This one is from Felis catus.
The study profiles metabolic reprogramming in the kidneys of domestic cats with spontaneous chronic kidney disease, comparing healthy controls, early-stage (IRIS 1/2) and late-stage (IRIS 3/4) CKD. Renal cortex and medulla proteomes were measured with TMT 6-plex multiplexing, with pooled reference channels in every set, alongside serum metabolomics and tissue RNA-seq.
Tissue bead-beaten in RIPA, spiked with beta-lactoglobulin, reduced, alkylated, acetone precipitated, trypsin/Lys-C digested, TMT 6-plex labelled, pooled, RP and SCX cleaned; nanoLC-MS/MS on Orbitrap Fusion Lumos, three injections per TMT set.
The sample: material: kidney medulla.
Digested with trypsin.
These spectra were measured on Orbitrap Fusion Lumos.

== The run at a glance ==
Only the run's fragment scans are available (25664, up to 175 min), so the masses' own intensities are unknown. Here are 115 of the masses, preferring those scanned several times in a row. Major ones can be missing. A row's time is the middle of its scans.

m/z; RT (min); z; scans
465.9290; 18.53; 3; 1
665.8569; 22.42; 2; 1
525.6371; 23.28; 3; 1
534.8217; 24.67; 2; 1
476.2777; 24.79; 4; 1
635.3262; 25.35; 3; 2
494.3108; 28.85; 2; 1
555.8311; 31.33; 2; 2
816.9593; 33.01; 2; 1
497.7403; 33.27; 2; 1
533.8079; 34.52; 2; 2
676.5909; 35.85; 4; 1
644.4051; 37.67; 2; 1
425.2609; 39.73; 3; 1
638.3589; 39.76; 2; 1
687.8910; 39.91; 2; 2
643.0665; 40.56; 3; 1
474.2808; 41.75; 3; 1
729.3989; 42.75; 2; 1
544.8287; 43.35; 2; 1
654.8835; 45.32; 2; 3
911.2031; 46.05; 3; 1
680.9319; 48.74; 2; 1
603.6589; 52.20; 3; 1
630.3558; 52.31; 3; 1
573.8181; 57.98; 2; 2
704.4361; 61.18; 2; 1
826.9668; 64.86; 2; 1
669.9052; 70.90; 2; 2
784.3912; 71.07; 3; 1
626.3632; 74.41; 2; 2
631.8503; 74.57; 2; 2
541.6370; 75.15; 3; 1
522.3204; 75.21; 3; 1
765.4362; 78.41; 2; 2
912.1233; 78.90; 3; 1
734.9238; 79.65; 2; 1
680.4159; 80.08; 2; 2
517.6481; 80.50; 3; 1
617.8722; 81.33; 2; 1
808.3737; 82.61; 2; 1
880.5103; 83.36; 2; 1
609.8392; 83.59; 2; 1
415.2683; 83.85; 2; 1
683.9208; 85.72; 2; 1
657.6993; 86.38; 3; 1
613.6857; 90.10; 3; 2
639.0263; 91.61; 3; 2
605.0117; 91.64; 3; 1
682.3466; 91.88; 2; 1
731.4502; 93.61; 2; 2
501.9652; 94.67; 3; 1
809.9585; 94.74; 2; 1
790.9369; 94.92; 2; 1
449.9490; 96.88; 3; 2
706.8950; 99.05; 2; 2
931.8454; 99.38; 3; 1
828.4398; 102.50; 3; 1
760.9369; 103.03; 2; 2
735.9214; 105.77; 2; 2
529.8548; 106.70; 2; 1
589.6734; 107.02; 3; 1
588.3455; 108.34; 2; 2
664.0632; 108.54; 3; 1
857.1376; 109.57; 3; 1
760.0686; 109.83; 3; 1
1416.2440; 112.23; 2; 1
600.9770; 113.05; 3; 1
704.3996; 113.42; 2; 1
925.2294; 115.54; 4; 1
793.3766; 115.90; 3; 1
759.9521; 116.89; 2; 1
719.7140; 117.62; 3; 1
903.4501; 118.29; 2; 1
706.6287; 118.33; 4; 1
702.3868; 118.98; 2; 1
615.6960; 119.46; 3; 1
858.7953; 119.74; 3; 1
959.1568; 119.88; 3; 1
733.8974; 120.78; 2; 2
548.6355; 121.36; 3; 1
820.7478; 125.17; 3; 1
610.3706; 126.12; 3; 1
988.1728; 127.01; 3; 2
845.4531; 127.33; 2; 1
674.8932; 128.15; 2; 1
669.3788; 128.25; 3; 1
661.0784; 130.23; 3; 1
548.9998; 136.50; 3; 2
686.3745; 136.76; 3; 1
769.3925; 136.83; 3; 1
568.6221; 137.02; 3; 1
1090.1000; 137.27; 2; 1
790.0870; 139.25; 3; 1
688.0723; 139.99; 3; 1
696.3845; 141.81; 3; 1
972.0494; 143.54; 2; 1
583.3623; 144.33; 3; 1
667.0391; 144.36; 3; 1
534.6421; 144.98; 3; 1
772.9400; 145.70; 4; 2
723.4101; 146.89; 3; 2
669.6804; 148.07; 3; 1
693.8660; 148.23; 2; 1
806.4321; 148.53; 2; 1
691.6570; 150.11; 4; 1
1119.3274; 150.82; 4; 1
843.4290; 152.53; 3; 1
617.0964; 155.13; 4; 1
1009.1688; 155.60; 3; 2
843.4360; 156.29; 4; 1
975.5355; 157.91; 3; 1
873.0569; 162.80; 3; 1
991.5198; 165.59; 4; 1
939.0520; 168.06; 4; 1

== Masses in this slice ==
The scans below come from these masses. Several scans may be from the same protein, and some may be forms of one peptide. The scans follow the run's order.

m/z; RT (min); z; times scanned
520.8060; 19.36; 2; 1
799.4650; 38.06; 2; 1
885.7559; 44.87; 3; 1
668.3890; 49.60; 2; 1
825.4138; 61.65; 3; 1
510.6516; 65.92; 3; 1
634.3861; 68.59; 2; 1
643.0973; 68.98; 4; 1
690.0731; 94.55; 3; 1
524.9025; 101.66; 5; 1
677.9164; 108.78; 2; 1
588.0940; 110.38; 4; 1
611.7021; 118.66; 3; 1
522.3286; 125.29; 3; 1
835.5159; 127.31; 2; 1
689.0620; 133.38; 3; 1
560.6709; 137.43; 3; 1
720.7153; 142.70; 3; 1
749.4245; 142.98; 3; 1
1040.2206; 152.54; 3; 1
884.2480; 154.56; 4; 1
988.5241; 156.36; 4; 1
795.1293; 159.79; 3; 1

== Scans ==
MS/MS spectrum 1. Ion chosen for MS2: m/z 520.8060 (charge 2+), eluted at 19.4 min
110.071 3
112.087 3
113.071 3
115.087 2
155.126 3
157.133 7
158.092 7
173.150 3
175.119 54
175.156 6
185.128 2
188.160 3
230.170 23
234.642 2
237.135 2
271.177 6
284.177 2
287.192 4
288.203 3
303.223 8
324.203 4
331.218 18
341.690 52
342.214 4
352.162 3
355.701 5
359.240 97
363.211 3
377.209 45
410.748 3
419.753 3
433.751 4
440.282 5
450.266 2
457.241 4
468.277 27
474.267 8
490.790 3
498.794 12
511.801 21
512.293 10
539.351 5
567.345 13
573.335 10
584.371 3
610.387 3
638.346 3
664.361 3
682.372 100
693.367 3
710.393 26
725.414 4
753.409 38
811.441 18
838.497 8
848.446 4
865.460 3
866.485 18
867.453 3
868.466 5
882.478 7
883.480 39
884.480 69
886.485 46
Potential peptides:
#1 (tmt)-THVDALR - 99%
From: Apolipoprotein A-I (APOA1, A0ABI7YH13)
Peak annotations:
175.119 → y1
288.203 → y2
359.240 → y3
474.267 → y4
573.335 → y5
710.393 → y6
355.701 → y6^2
331.218 → b1
468.277 → b2
567.345 → b3
682.372 → b4
341.690 → b4^2
753.409 → b5
377.209 → b5^2
433.751 → b6^2
158.092 → y1-17
271.177 → y2-17
342.214 → y3-17
457.241 → y4-17
693.367 → y6-17
450.266 → b2-18
664.361 → b4-18
303.223 → a1
440.282 → a2
539.351 → a3
725.414 → a5
511.801 → precursor-18^2
512.293 → precursor-17^2
157.133 → int(AL-28)
185.128 → int(AL)
237.135 → int(HV)
352.162 → int(HVD)
110.071 → immonium H
112.087 → immonium R-17
230.170 → intact tag

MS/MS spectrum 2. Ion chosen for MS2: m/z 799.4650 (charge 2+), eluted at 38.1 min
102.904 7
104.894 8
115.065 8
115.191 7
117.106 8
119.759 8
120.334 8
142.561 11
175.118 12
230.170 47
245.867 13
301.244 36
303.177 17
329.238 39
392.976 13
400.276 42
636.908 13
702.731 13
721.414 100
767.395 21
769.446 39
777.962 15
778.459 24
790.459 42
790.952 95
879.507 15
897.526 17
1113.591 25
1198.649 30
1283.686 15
Potential peptides:
#1 (tmt)-VAPLGTELREGAR - 90%
From: Apolipoprotein A-I (APOA1, A0ABI7YH13)
Peak annotations:
175.118 → y1
303.177 → y3
1198.649 → y11
329.238 → b1
400.276 → b2
897.526 → b7
879.507 → b7-18
301.244 → a1
790.459 → precursor-18^2
790.952 → precursor-17^2
230.170 → intact tag

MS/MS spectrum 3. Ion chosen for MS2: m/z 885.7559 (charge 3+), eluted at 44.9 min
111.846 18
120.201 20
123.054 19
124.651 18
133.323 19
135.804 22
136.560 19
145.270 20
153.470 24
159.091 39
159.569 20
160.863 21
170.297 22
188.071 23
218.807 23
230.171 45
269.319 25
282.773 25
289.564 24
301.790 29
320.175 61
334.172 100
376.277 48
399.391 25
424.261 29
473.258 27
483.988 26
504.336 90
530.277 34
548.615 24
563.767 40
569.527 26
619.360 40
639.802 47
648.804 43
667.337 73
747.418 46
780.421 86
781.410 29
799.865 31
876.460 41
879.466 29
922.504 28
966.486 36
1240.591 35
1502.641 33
Potential peptides:
#1 (tmt)-QDGHLWC(cam)STTSNYEQDQK(tmt) - 99%
From: Fibronectin (FN1, A0ABI7ZUC0)
Peak annotations:
376.277 → y1
504.336 → y2
619.360 → y3
747.418 → y4
876.460 → y5
1240.591 → y8
473.258 → b2
530.277 → b3
667.337 → b4
334.172 → b4^2
780.421 → b5
966.486 → b6
563.767 → b7^2
648.804 → b9-18^2
799.865 → b12-18^2
159.091 → immonium W
230.171 → intact tag

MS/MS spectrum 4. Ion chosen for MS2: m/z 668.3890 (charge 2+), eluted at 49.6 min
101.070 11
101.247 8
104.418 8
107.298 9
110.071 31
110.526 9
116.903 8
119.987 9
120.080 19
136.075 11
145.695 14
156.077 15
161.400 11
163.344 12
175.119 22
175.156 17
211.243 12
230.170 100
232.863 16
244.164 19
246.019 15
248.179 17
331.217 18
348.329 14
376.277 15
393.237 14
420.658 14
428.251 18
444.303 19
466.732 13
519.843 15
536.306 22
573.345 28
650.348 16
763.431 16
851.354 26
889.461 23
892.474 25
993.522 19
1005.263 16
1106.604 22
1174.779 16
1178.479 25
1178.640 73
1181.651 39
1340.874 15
Potential peptides:
#1 (tmt)-TLELNC(cam)K(tmt) - 99%
From: Histone deacetylase domain-containing protein (HDAC6, A0ABI7WAT4)
Peak annotations:
376.277 → y1
536.306 → y2
650.348 → y3
763.431 → y4
892.474 → y5
331.217 → b1
444.303 → b2
573.345 → b3
230.170 → intact tag

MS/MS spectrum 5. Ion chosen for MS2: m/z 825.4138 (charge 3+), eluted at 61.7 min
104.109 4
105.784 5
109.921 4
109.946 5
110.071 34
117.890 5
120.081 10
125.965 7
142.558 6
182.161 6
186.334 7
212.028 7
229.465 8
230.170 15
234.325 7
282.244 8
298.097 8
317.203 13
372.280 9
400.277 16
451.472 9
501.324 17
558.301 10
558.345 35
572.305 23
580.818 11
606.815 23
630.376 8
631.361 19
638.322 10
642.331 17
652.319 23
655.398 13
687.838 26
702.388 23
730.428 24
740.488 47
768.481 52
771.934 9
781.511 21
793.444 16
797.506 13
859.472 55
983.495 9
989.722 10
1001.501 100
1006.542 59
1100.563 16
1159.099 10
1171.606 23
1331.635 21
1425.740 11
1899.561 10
Potential peptides:
#1 (tmt)-SVGASVEFHC(cam)AVPSDQGTQLR - 99%
From: Heparan sulfate proteoglycan 2 (HSPG2, A0ABI8AJX6)
Peak annotations:
702.388 → y6
1001.501 → y9
1100.563 → y10
1171.606 → y11
1331.635 → y12
317.203 → b1
631.361 → b5
730.428 → b6
859.472 → b7
1006.542 → b8
572.305 → b9^2
652.319 → b10^2
687.838 → b11^2
983.495 → y9-18
298.097 → int(HC(cam))
110.071 → immonium H
120.081 → immonium F
230.170 → intact tag

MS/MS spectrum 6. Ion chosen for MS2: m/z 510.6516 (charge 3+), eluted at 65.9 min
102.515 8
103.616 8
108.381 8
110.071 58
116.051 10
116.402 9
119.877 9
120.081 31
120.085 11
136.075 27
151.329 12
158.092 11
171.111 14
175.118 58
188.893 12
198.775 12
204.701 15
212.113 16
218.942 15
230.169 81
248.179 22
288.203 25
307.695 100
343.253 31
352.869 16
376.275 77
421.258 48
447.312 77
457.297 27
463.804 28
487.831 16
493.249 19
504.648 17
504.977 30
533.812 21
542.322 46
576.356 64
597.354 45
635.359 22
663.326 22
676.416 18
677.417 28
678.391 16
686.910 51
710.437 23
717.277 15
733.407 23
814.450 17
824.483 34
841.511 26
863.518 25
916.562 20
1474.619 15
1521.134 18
Potential peptides:
#1 (tmt)-RLDLNLEAK(tmt) - 95%
From: Histone deacetylase domain-containing protein (HDAC6, A0ABI7WAT4)
Peak annotations:
376.275 → y1
447.312 → y2
576.356 → y3
916.562 → y6
307.695 → b3^2
841.511 → b5
421.258 → b5^2
542.322 → b7^2
597.354 → b3-17
710.437 → b4-17
824.483 → b5-17
533.812 → b7-17^2
504.648 → precursor-18^3
504.977 → precursor-17^3
230.169 → intact tag

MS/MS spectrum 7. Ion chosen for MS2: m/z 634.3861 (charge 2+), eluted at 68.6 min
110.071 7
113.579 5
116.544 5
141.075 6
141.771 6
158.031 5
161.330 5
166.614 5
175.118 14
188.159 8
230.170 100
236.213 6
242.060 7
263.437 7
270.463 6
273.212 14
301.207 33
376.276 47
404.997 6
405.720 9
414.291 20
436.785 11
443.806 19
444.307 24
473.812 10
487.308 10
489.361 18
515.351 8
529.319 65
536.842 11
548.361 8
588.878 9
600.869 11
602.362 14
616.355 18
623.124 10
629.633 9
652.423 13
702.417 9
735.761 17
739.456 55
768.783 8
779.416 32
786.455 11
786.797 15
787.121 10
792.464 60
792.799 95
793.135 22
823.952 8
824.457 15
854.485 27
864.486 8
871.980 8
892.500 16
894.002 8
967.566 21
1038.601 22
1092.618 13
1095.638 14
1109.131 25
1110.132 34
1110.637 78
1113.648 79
Potential peptides:
#1 (tmt)-ASVEYIK(tmt) - 65%
#2 none of these - 35%
From: Transcription factor EC (TFEC, A0ABI7W1E1), if the peptide is right
Peak annotations:
376.276 → y1
489.361 → y2
652.423 → y3
967.566 → y6
301.207 → b1
487.308 → b3
616.355 → b4
779.416 → b5
892.500 → b6
273.212 → a1
230.170 → intact tag

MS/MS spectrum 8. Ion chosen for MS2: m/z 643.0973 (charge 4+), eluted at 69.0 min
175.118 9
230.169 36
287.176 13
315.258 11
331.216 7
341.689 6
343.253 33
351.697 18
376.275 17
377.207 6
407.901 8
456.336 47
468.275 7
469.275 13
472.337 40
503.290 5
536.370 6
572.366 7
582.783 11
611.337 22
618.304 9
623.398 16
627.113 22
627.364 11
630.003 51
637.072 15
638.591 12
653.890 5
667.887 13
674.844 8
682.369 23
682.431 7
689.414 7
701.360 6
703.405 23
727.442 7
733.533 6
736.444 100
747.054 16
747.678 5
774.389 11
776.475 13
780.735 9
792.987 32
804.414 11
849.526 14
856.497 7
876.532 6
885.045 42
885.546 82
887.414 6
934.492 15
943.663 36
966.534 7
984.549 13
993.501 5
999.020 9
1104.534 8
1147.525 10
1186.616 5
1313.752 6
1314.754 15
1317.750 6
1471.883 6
Relative to scan 1, the neutral mass is about 1528.76 Da heavier. Recurring here: scan 1's b1, b2, b4, b4^2, b5^2 and y1.
Potential peptides:
#1 (tmt)-THVDALRAQLAPYSDELRER - 99%
From: Apolipoprotein A-I (APOA1, A0ABI7YH13)
Peak annotations:
175.118 → y1
287.176 → y4^2
351.697 → y5^2
582.783 → y9^2
618.304 → y10^2
674.844 → y11^2
774.389 → y13^2
630.003 → y16^3
747.054 → y19^3
331.216 → b1
468.275 → b2
682.369 → b4
341.689 → b4^2
377.207 → b5^2
407.901 → b9^3
667.887 → b10^2
703.405 → b11^2
469.275 → b11^3
934.492 → b15^2
999.020 → b16^2
887.414 → y7-17
1147.525 → y9-17
993.501 → y17-17^2
503.290 → b7-17^2
1317.750 → b10-17
638.591 → precursor-18^4
230.169 → intact tag
Likely also present: (tmt)-LLPESSQPLK(tmt)K(tmt), charge 3, m/z 643.08; its peaks: y1 376.275, b2 456.336, b4 682.431, y2 733.533, b6 856.497, y4 943.663, b7 984.549, y9 1471.883

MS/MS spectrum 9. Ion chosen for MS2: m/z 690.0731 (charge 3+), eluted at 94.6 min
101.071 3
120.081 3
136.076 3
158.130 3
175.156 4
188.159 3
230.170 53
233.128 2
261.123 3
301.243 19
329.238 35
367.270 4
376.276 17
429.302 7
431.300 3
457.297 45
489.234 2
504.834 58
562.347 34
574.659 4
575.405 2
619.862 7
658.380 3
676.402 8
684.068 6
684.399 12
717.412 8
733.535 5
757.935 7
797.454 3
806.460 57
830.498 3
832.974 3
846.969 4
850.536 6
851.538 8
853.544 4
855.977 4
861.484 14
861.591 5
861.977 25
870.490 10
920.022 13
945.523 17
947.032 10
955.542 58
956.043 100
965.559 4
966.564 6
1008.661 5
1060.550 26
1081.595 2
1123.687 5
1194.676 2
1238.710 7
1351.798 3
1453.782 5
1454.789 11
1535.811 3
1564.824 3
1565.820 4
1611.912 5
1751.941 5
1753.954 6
Potential peptides:
#1 (tmt)-VQPYLDDFQK(tmt)K(tmt) - 99%
From: Apolipoprotein A-I (APOA1, A0ABI7YH13)
Peak annotations:
376.276 → y1
733.535 → y2
367.270 → y2^2
861.591 → y3
431.300 → y3^2
1008.661 → y4
504.834 → y4^2
1123.687 → y5
562.347 → y5^2
1238.710 → y6
619.862 → y6^2
1351.798 → y7
676.402 → y7^2
757.935 → y8^2
1611.912 → y9
806.460 → y9^2
870.490 → y10^2
329.238 → b1
457.297 → b2
717.412 → b4
830.498 → b5
945.523 → b6
1060.550 → b7
846.969 → b10^2
797.454 → y9-18^2
861.484 → y10-18^2
861.977 → y10-17^2
301.243 → a1
429.302 → a2
684.068 → precursor-18^3
684.399 → precursor-17^3
233.128 → int(PY-28)
261.123 → int(PY)
489.234 → int(PYLD)
101.071 → immonium Q
120.081 → immonium F
136.076 → immonium Y
230.170 → intact tag

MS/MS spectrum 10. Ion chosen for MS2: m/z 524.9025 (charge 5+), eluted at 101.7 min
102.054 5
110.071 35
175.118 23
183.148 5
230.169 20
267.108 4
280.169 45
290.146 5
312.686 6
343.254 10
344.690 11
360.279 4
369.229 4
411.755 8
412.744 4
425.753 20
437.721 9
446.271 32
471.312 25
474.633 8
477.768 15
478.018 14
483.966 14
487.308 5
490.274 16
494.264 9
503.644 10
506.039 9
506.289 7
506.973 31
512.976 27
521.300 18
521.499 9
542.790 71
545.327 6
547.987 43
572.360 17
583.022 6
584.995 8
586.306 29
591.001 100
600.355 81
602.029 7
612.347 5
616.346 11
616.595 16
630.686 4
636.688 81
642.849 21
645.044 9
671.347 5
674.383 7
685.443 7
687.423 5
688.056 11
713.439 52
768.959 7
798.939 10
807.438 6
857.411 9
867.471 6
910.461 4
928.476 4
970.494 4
Potential peptides:
#1 (tmt)-LQELHEK(tmt)LSPLGEELRDR - 99%
From: Apolipoprotein A-I (APOA1, A0ABI7YH13)
Peak annotations:
175.118 → y1
290.146 → y2
280.169 → y4^2
344.690 → y5^2
437.721 → y7^2
494.264 → y8^2
542.790 → y9^2
586.306 → y10^2
642.849 → y11^2
547.987 → y12^3
591.001 → y13^3
636.688 → y14^3
674.383 → y15^3
343.254 → b1
471.312 → b2
600.355 → b3
713.439 → b4
425.753 → b5^2
490.274 → b6^2
446.271 → b7^3
483.966 → b8^3
768.959 → b9^2
512.976 → b9^3
545.327 → b10^3
583.022 → b11^3
602.029 → b12^3
645.044 → b13^3
688.056 → b14^3
671.347 → y5-17
857.411 → y7-17
970.494 → y8-17
572.360 → a3
685.443 → a4
521.300 → precursor-18^5
521.499 → precursor-17^5
267.108 → int(HE)
487.308 → int(EK(tmt))
687.423 → int(EK(tmt)LS)
102.054 → immonium E
110.071 → immonium H
230.169 → intact tag

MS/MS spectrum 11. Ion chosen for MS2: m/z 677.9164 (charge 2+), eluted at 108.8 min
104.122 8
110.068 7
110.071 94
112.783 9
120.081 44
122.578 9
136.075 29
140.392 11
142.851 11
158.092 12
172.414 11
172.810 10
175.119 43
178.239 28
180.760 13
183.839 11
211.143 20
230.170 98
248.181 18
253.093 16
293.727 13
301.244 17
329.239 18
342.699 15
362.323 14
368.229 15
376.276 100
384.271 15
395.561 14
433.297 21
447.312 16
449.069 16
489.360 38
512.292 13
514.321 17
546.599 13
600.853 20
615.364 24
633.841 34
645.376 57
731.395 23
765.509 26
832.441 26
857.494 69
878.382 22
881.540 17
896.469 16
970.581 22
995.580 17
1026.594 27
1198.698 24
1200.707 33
Potential peptides:
#1 (tmt)-VGQTLELPLR - 99%
From: Nucleoporin 210 (NUP210, A0ABI7XEN2)
Peak annotations:
175.119 → y1
1026.594 → y9
329.239 → b1
514.321 → b3
615.364 → b4
857.494 → b6
970.581 → b7
158.092 → y1-17
368.229 → y3-17
301.244 → a1
230.170 → intact tag

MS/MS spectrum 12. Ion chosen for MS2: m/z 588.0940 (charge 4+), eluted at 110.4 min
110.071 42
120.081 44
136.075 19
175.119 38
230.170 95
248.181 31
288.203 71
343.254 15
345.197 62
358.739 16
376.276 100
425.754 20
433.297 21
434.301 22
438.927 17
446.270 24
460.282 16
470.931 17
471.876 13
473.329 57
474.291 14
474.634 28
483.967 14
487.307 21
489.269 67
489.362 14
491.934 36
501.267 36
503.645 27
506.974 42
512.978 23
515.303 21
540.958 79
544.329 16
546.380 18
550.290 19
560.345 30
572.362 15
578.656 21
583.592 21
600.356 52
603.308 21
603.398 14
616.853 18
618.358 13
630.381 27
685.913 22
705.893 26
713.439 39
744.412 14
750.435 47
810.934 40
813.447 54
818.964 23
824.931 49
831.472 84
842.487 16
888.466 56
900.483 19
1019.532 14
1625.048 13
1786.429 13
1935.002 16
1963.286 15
Relative to scan 10, this peptide measures about 271.13 Da lighter. The peaks in common include that scan's b1, b3, b4, b5^2, b7^3, b8^3, b9^3 and y1.
Potential peptides:
#1 (tmt)-LQELHEK(tmt)LSPLGEELR - 99%
From: Apolipoprotein A-I (APOA1, A0ABI7YH13)
Peak annotations:
175.119 → y1
288.203 → y2
603.308 → y5
813.447 → y7
900.483 → y8
685.913 → y10^2
750.435 → y11^2
818.964 → y12^2
343.254 → b1
600.356 → b3
713.439 → b4
425.754 → b5^2
446.270 → b7^3
483.967 → b8^3
512.978 → b9^3
572.362 → a3
583.592 → precursor-18^4
110.071 → immonium H
230.170 → intact tag

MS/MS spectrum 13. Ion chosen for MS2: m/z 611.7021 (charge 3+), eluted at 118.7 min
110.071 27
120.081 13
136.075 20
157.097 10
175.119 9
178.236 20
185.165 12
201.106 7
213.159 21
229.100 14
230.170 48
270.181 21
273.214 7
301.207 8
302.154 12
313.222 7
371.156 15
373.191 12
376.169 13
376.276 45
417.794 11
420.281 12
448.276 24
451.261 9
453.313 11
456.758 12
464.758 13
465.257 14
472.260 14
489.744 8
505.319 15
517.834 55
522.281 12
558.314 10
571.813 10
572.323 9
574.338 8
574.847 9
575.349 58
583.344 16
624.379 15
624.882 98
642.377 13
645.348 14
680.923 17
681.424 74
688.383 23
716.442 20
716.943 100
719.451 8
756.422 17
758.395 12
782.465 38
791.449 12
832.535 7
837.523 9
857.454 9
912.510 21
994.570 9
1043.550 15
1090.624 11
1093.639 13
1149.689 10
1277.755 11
Potential peptides:
#1 VGLMAIVDEATK(tmt)K(tmt) - 99%
From: Apolipoprotein A-I (APOA1, A0ABI7YH13)
Peak annotations:
376.276 → y1
417.794 → y3^2
453.313 → y4^2
517.834 → y5^2
1149.689 → y6
575.349 → y6^2
624.882 → y7^2
681.424 → y8^2
716.943 → y9^2
782.465 → y10^2
157.097 → b2
270.181 → b3
472.260 → b5
185.165 → int(IV-28)
213.159 → int(IV)
302.154 → int(GLM)
373.191 → int(GLMA)
230.170 → intact tag

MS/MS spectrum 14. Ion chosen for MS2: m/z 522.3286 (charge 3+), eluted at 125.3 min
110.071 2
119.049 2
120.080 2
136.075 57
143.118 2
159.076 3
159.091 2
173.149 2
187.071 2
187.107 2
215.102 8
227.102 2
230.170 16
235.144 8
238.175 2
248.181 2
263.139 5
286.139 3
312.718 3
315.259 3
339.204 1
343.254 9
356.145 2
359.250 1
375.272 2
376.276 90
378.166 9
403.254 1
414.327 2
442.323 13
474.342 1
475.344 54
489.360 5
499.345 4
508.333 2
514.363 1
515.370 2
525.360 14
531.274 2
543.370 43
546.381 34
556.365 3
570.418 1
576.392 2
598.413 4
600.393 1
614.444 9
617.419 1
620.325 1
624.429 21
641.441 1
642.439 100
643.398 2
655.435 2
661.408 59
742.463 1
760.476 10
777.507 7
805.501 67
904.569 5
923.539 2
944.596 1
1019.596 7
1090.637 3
Potential peptides:
#1 (tmt)-LVTVYVDAVK(tmt) - 99%
From: Apolipoprotein A-I (APOA1, A0ABI7YH13)
Peak annotations:
376.276 → y1
475.344 → y2
238.175 → y2^2
546.381 → y3
661.408 → y4
760.476 → y5
923.539 → y6
343.254 → b1
442.323 → b2
543.370 → b3
642.439 → b4
805.501 → b5
904.569 → b6
1019.596 → b7
1090.637 → b8
359.250 → y1-17
643.398 → y4-18
742.463 → y5-18
525.360 → b3-18
624.429 → b4-18
315.259 → a1
414.327 → a2
515.370 → a3
614.444 → a4
777.507 → a5
159.076 → int(DA-28)
187.071 → int(DA)
187.107 → int(VD-28)
215.102 → int(VD)
235.144 → int(VY-28)
263.139 → int(VY)
286.139 → int(VDA)
378.166 → int(YVD)
136.075 → immonium Y
230.170 → intact tag

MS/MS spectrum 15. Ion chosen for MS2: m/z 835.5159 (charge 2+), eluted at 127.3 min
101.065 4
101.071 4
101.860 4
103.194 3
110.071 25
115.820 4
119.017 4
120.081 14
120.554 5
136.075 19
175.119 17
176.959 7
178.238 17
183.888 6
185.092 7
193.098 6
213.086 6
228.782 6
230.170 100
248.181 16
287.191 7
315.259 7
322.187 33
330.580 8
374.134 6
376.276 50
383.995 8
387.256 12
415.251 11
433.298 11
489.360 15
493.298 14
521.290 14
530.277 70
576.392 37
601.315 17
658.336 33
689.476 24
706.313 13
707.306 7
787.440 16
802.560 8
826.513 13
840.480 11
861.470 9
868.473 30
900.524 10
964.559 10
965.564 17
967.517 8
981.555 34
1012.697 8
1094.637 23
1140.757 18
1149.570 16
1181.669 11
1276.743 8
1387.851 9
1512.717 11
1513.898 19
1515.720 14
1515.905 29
Potential peptides:
#1 (tmt)-GQDAGPLLISLK(tmt) - 99%
From: Coronin (CORO1A, A0ABI7ZW80)
Peak annotations:
376.276 → y1
489.360 → y2
576.392 → y3
689.476 → y4
802.560 → y5
1012.697 → y7
1140.757 → y9
287.191 → b1
415.251 → b2
530.277 → b3
601.315 → b4
658.336 → b5
868.473 → b7
981.555 → b8
1094.637 → b9
1181.669 → b10
1276.743 → b11-18
387.256 → a2
840.480 → a7
826.513 → precursor-18^2
101.071 → immonium Q
230.170 → intact tag

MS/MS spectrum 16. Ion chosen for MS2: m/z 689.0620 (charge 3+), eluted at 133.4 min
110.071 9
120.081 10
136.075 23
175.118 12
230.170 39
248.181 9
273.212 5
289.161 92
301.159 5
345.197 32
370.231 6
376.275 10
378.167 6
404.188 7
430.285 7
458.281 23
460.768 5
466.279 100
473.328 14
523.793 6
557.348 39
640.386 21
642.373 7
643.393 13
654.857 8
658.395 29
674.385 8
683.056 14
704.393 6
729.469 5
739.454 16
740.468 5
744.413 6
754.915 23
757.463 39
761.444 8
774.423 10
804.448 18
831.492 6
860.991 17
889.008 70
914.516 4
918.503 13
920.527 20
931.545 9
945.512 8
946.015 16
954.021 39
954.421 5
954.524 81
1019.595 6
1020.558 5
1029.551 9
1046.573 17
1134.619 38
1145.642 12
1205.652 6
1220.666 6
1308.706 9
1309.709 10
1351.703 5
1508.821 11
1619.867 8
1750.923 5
Potential peptides:
#1 (tmt)-DLVTVYVDAVK(tmt)DGGR - 99%
From: Apolipoprotein A-I (APOA1, A0ABI7YH13)
Peak annotations:
175.118 → y1
289.161 → y3
404.188 → y4
761.444 → y5
931.545 → y7
466.279 → y7^2
1046.573 → y8
523.793 → y8^2
1145.642 → y9
1308.706 → y10
654.857 → y10^2
704.393 → y11^2
1508.821 → y12
754.915 → y12^2
804.448 → y13^2
860.991 → y14^2
345.197 → b1
458.281 → b2
557.348 → b3
658.395 → b4
757.463 → b5
920.527 → b6
1019.595 → b7
1134.619 → b8
1205.652 → b9
831.492 → b11^2
889.008 → b12^2
744.413 → y5-17
914.516 → y7-17
1029.551 → y8-17
640.386 → b4-18
739.454 → b5-18
430.285 → a2
729.469 → a5
683.056 → precursor-18^3
378.167 → int(YVD)
643.393 → int(DAVK(tmt))
136.075 → immonium Y
230.170 → intact tag
1309.709 → y10 isotope

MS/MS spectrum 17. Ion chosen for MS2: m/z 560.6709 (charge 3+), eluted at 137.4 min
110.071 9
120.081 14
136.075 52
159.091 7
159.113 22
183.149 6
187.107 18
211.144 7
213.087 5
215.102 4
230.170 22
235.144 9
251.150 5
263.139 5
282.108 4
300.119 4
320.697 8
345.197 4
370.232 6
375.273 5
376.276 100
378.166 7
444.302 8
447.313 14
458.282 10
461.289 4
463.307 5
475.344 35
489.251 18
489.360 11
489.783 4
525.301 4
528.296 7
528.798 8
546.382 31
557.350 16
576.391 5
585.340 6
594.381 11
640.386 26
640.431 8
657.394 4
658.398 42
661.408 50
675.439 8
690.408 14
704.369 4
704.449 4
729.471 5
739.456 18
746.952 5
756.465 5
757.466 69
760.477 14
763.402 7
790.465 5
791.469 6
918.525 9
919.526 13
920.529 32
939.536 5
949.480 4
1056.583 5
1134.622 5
Compared with scan 14, the neutral mass is about 115.03 Da heavier. The peaks in common include that scan's y1, y2, y3, y4 and y5. Moved by the same mass: scan 14's b1 to 458.282 (b2 here), b2 to 557.350 (b3 here), b3 to 658.398 (b4 here), b4 to 757.466 (b5 here), b5 to 920.529 (b6 here).
Potential peptides:
#1 (tmt)-DLVTVYVDAVK(tmt) - 99%
From: Apolipoprotein A-I (APOA1, A0ABI7YH13)
Peak annotations:
376.276 → y1
475.344 → y2
546.382 → y3
661.408 → y4
760.477 → y5
345.197 → b1
458.282 → b2
557.350 → b3
658.398 → b4
757.466 → b5
920.529 → b6
1134.622 → b8
640.386 → b4-18
739.456 → b5-18
729.471 → a5
187.107 → int(VD-28)
215.102 → int(VD)
235.144 → int(VY-28)
263.139 → int(VY)
378.166 → int(YVD)
136.075 → immonium Y
230.170 → intact tag

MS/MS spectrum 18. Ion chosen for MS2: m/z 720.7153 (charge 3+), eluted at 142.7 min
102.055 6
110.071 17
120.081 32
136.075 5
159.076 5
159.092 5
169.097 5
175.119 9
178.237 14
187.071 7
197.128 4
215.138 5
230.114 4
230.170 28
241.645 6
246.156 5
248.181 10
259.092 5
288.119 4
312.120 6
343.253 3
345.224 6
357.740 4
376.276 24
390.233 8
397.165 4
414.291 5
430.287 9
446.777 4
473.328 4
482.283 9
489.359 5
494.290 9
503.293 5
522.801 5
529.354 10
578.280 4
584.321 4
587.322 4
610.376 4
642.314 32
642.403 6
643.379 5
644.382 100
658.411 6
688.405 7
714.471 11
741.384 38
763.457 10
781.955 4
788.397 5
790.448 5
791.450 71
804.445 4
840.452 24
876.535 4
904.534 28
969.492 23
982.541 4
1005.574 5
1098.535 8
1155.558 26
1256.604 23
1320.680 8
Potential peptides:
#1 (tmt)-SLVDFLTGEEVVC(cam)HVAR - 99%
From: Large ribosomal subunit protein mL44 (MRPL44, A0ABI7ZJE9)
Peak annotations:
175.119 → y1
246.156 → y2
345.224 → y3
482.283 → y4
241.645 → y4^2
642.314 → y5
741.384 → y6
840.452 → y7
969.492 → y8
1098.535 → y9
1155.558 → y10
578.280 → y10^2
1256.604 → y11
430.287 → b2
529.354 → b3
644.382 → b4
791.450 → b5
904.534 → b6
1005.574 → b7
1320.680 → b10
763.457 → a5
876.535 → a6
159.076 → int(TG)
187.071 → int(GE)
197.128 → int(LT-18)
215.138 → int(LT)
259.092 → int(EE)
288.119 → int(TGE)
397.165 → int(VC(cam)H)
102.055 → immonium E
110.071 → immonium H
120.081 → immonium F
230.170 → intact tag

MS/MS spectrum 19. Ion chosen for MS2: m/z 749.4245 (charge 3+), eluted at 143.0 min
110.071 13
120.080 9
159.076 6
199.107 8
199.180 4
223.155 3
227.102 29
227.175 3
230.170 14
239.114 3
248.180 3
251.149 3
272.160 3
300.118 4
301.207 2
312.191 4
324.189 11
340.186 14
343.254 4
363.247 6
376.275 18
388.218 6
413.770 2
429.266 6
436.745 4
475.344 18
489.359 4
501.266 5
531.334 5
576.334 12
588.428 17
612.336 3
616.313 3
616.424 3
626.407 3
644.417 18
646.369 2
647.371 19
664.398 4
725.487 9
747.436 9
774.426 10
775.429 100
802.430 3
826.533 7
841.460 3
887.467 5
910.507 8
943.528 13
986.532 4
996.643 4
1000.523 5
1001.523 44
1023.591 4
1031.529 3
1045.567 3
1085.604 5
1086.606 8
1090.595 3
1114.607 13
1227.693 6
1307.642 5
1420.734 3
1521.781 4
Potential peptides:
#1 (tmt)-LTSLPSDFC(cam)GLTHLVK(tmt) - 99%
From: Leucine rich repeat containing 59 (LRRC59, A0ABI8ADK7)
Peak annotations:
376.275 → y1
475.344 → y2
588.428 → y3
725.487 → y4
363.247 → y4^2
826.533 → y5
413.770 → y5^2
996.643 → y7
343.254 → b1
531.334 → b3
644.417 → b4
943.528 → b7
1090.595 → b8
1307.642 → b10
1420.734 → b11
1521.781 → b12
626.407 → b4-18
616.424 → a4
272.160 → int(GLT)
300.118 → int(PSD)
110.071 → immonium H
120.080 → immonium F
230.170 → intact tag
Likely also present: (tmt)-SSPDLTGVVHIYEELK(tmt), charge 3, m/z 749.09; its peaks: y2 489.359, b4 616.313, b7 887.467, y5 910.507, b8 986.532, y6 1023.591, b9 1085.604

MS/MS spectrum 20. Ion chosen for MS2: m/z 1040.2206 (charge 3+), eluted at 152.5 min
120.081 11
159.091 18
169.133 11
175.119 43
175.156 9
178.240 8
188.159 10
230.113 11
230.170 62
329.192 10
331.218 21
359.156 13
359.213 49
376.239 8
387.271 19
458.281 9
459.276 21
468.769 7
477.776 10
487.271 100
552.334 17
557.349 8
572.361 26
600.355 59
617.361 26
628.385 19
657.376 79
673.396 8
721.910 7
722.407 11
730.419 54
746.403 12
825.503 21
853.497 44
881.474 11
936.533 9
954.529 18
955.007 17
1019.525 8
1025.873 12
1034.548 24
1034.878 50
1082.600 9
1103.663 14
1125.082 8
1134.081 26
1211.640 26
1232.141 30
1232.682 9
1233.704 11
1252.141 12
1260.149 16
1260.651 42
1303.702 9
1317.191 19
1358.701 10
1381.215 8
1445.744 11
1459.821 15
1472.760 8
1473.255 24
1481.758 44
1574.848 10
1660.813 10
Potential peptides:
#1 (tmt)-EQIGPVTQEFWDNLEK(tmt)ETEVLR - 99%
From: Apolipoprotein A-I (APOA1, A0ABI7YH13)
Peak annotations:
175.119 → y1
387.271 → y3
617.361 → y5
746.403 → y6
1103.663 → y7
552.334 → y7^2
673.396 → y9^2
1459.821 → y10
730.419 → y10^2
1574.848 → y11
1260.149 → y19^2
359.213 → b1
487.271 → b2
600.355 → b3
657.376 → b4
853.497 → b6
1082.600 → b8
1211.640 → b9
1358.701 → b10
1472.760 → b21^2
721.910 → y10-17^2
936.533 → b7-18
331.218 → a1
459.276 → a2
572.361 → a3
825.503 → a6
1034.548 → precursor-17^3
230.113 → int(TQ)
359.156 → int(TQE)
120.081 → immonium F
159.091 → immonium W
230.170 → intact tag
722.407 → y10-17^2 isotope
1034.878 → precursor-17^3 isotope
1260.651 → y19^2 isotope
1473.255 → b21^2 isotope

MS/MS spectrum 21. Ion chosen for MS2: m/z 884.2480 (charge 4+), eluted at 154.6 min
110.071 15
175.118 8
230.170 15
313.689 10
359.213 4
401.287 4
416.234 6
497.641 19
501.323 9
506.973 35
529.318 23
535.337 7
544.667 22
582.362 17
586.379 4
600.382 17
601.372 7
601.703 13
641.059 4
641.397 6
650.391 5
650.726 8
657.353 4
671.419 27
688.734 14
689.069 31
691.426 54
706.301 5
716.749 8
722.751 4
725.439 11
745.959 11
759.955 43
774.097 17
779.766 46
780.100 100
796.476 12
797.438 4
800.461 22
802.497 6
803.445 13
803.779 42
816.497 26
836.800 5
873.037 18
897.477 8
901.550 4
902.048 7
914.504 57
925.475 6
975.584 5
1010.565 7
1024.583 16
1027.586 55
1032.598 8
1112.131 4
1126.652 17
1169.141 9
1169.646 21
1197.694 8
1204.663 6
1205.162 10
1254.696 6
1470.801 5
Potential peptides:
#1 (tmt)-EGLPVALDK(tmt)HILGFDTGDAVLNEAAQILR - 99%
From: RNA transcription, translation and transport factor protein (RTRAF, A0ABI7WF16)
Peak annotations:
175.118 → y1
401.287 → y3
600.382 → y5
671.419 → y6
800.461 → y7
914.504 → y8
1027.586 → y9
1126.652 → y10
1197.694 → y11
1470.801 → y14
359.213 → b1
416.234 → b2
529.318 → b3
725.439 → b5
796.476 → b6
1024.583 → b8
691.426 → b9^2
759.955 → b10^2
506.973 → b10^3
816.497 → b11^2
544.667 → b11^3
873.037 → b12^2
582.362 → b12^3
901.550 → b13^2
601.372 → b13^3
650.391 → b14^3
1032.598 → b15^2
688.734 → b15^3
1169.141 → b18^2
779.766 → b18^3
1204.663 → b19^2
803.445 → b19^3
897.477 → y8-17
1010.565 → y9-17
501.323 → a3
586.379 → int(LDK(tmt))
110.071 → immonium H
230.170 → intact tag
601.703 → b13^3 isotope
650.726 → b14^3 isotope
689.069 → b15^3 isotope
780.100 → b18^3 isotope
902.048 → b13^2 isotope
1169.646 → b18^2 isotope
1205.162 → b19^2 isotope

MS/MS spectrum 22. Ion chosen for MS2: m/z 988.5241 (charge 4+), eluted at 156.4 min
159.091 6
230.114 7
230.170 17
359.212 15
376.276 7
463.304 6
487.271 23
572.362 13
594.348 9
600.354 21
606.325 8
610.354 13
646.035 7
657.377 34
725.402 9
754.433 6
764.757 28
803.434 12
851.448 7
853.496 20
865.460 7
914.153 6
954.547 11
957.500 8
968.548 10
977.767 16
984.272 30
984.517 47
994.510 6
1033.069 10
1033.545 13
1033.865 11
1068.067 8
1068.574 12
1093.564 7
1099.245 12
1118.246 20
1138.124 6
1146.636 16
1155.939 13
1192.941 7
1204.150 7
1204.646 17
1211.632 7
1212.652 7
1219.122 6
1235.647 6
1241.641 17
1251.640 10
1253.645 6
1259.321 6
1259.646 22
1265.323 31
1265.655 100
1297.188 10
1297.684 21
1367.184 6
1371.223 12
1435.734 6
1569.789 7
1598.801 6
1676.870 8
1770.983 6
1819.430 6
Against scan 20, this peptide measures about 832.43 Da heavier. The peaks in common include that scan's b1, b2, b3, b4, b6 and b9. Shifted by that mass, divided by the ion's charge: that scan's y7^2 to 968.548 (y12^2 here), y10^2 to 1146.636 (y15^2 here).
Potential peptides:
#1 (tmt)-EQIGPVTQEFWDNLEK(tmt)ETEVLRQEMSK(tmt) - 99%
From: Apolipoprotein A-I (APOA1, A0ABI7YH13)
Peak annotations:
376.276 → y1
463.304 → y2
594.348 → y3
851.448 → y5
610.354 → y8^2
725.402 → y10^2
968.548 → y12^2
646.035 → y12^3
1033.069 → y13^2
1146.636 → y15^2
764.757 → y15^3
1204.150 → y16^2
1297.188 → y17^2
914.153 → y18^3
1033.545 → y21^3
359.212 → b1
487.271 → b2
600.354 → b3
657.377 → b4
754.433 → b5
853.496 → b6
954.547 → b7
1211.632 → b9
1251.640 → b17^2
1138.124 → y15-17^2
572.362 → a3
984.272 → precursor-17^4
230.114 → int(TQ)
159.091 → immonium W
230.170 → intact tag
984.517 → precursor-17^4 isotope
1204.646 → y16^2 isotope
1297.684 → y17^2 isotope

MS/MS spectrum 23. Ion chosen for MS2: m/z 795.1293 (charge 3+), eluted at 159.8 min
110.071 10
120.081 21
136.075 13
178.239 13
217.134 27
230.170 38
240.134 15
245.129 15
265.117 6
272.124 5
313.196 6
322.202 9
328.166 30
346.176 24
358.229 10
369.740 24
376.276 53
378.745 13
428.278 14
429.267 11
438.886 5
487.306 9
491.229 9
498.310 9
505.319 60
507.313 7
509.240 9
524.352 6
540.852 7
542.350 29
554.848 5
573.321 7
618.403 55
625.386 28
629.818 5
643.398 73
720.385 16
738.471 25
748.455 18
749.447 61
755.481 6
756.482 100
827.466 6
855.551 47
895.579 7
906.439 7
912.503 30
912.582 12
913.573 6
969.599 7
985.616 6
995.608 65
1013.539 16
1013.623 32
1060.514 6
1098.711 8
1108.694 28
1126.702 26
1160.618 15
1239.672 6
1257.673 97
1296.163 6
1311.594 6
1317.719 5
Potential peptides:
#1 (tmt)-QALTIVGTLPFTYMLEK(tmt) - 99%
From: Angiotensin-converting enzyme 2 (ACE2, Q56H28)
Peak annotations:
376.276 → y1
505.319 → y2
618.403 → y3
749.447 → y4
912.503 → y5
1160.618 → y7
1257.673 → y8
358.229 → b1
429.267 → b2
542.350 → b3
643.398 → b4
756.482 → b5
855.551 → b6
1013.623 → b8
1126.702 → b9
487.306 → y2-18
1239.672 → y8-18
625.386 → b4-18
738.471 → b5-18
995.608 → b8-18
1108.694 → b9-18
1098.711 → a9
217.134 → int(PF-28)
245.129 → int(PF)
265.117 → int(TY)
328.166 → int(PFT-18)
346.176 → int(PFT)
509.240 → int(PFTY)
120.081 → immonium F
136.075 → immonium Y
230.170 → intact tag

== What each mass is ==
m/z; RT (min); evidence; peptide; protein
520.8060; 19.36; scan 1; (tmt)-THVDALR; APOA1
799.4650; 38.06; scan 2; (tmt)-VAPLGTELREGAR; APOA1
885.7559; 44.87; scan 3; (tmt)-QDGHLWC(cam)STTSNYEQDQK(tmt); FN1
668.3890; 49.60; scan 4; (tmt)-TLELNC(cam)K(tmt); HDAC6
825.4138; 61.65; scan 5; (tmt)-SVGASVEFHC(cam)AVPSDQGTQLR; HSPG2
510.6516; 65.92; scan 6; (tmt)-RLDLNLEAK(tmt); HDAC6
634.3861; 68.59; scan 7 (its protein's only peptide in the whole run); (tmt)-ASVEYIK(tmt) (uncertain); TFEC, if the peptide is right (rests on one peptide)
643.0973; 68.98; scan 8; (tmt)-THVDALRAQLAPYSDELRER; APOA1
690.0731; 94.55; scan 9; (tmt)-VQPYLDDFQK(tmt)K(tmt); APOA1
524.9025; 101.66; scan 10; (tmt)-LQELHEK(tmt)LSPLGEELRDR; APOA1
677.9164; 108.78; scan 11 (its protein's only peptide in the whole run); (tmt)-VGQTLELPLR; NUP210 (rests on one peptide)
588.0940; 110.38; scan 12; (tmt)-LQELHEK(tmt)LSPLGEELR; APOA1
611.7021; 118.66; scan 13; VGLMAIVDEATK(tmt)K(tmt); APOA1
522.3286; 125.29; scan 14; (tmt)-LVTVYVDAVK(tmt); APOA1
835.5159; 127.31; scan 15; (tmt)-GQDAGPLLISLK(tmt); CORO1A
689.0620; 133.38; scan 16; (tmt)-DLVTVYVDAVK(tmt)DGGR; APOA1
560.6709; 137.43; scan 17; (tmt)-DLVTVYVDAVK(tmt); APOA1
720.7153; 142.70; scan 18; (tmt)-SLVDFLTGEEVVC(cam)HVAR; MRPL44
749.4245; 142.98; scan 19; (tmt)-LTSLPSDFC(cam)GLTHLVK(tmt); LRRC59
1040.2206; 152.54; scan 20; (tmt)-EQIGPVTQEFWDNLEK(tmt)ETEVLR; APOA1
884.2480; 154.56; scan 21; (tmt)-EGLPVALDK(tmt)HILGFDTGDAVLNEAAQILR; RTRAF
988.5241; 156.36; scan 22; (tmt)-EQIGPVTQEFWDNLEK(tmt)ETEVLRQEMSK(tmt); APOA1
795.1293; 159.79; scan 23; (tmt)-QALTIVGTLPFTYMLEK(tmt); ACE2

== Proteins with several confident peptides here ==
- Scans 1, 2, 8, 9, 10, 12, 13, 14, 16, 17, 20 and 22: 12 peptides of Apolipoprotein A-I (APOA1, A0ABI7YH13). These scans cover residues 86-100, 135-161, 170-180, 192-204, 207-224, 227-246 and 300-312 of its 316 residues.
- Scans 4 and 6: 2 peptides of Histone deacetylase domain-containing protein (HDAC6, A0ABI7WAT4). These scans cover residues 74-82 and 1020-1026 of its 1181 residues.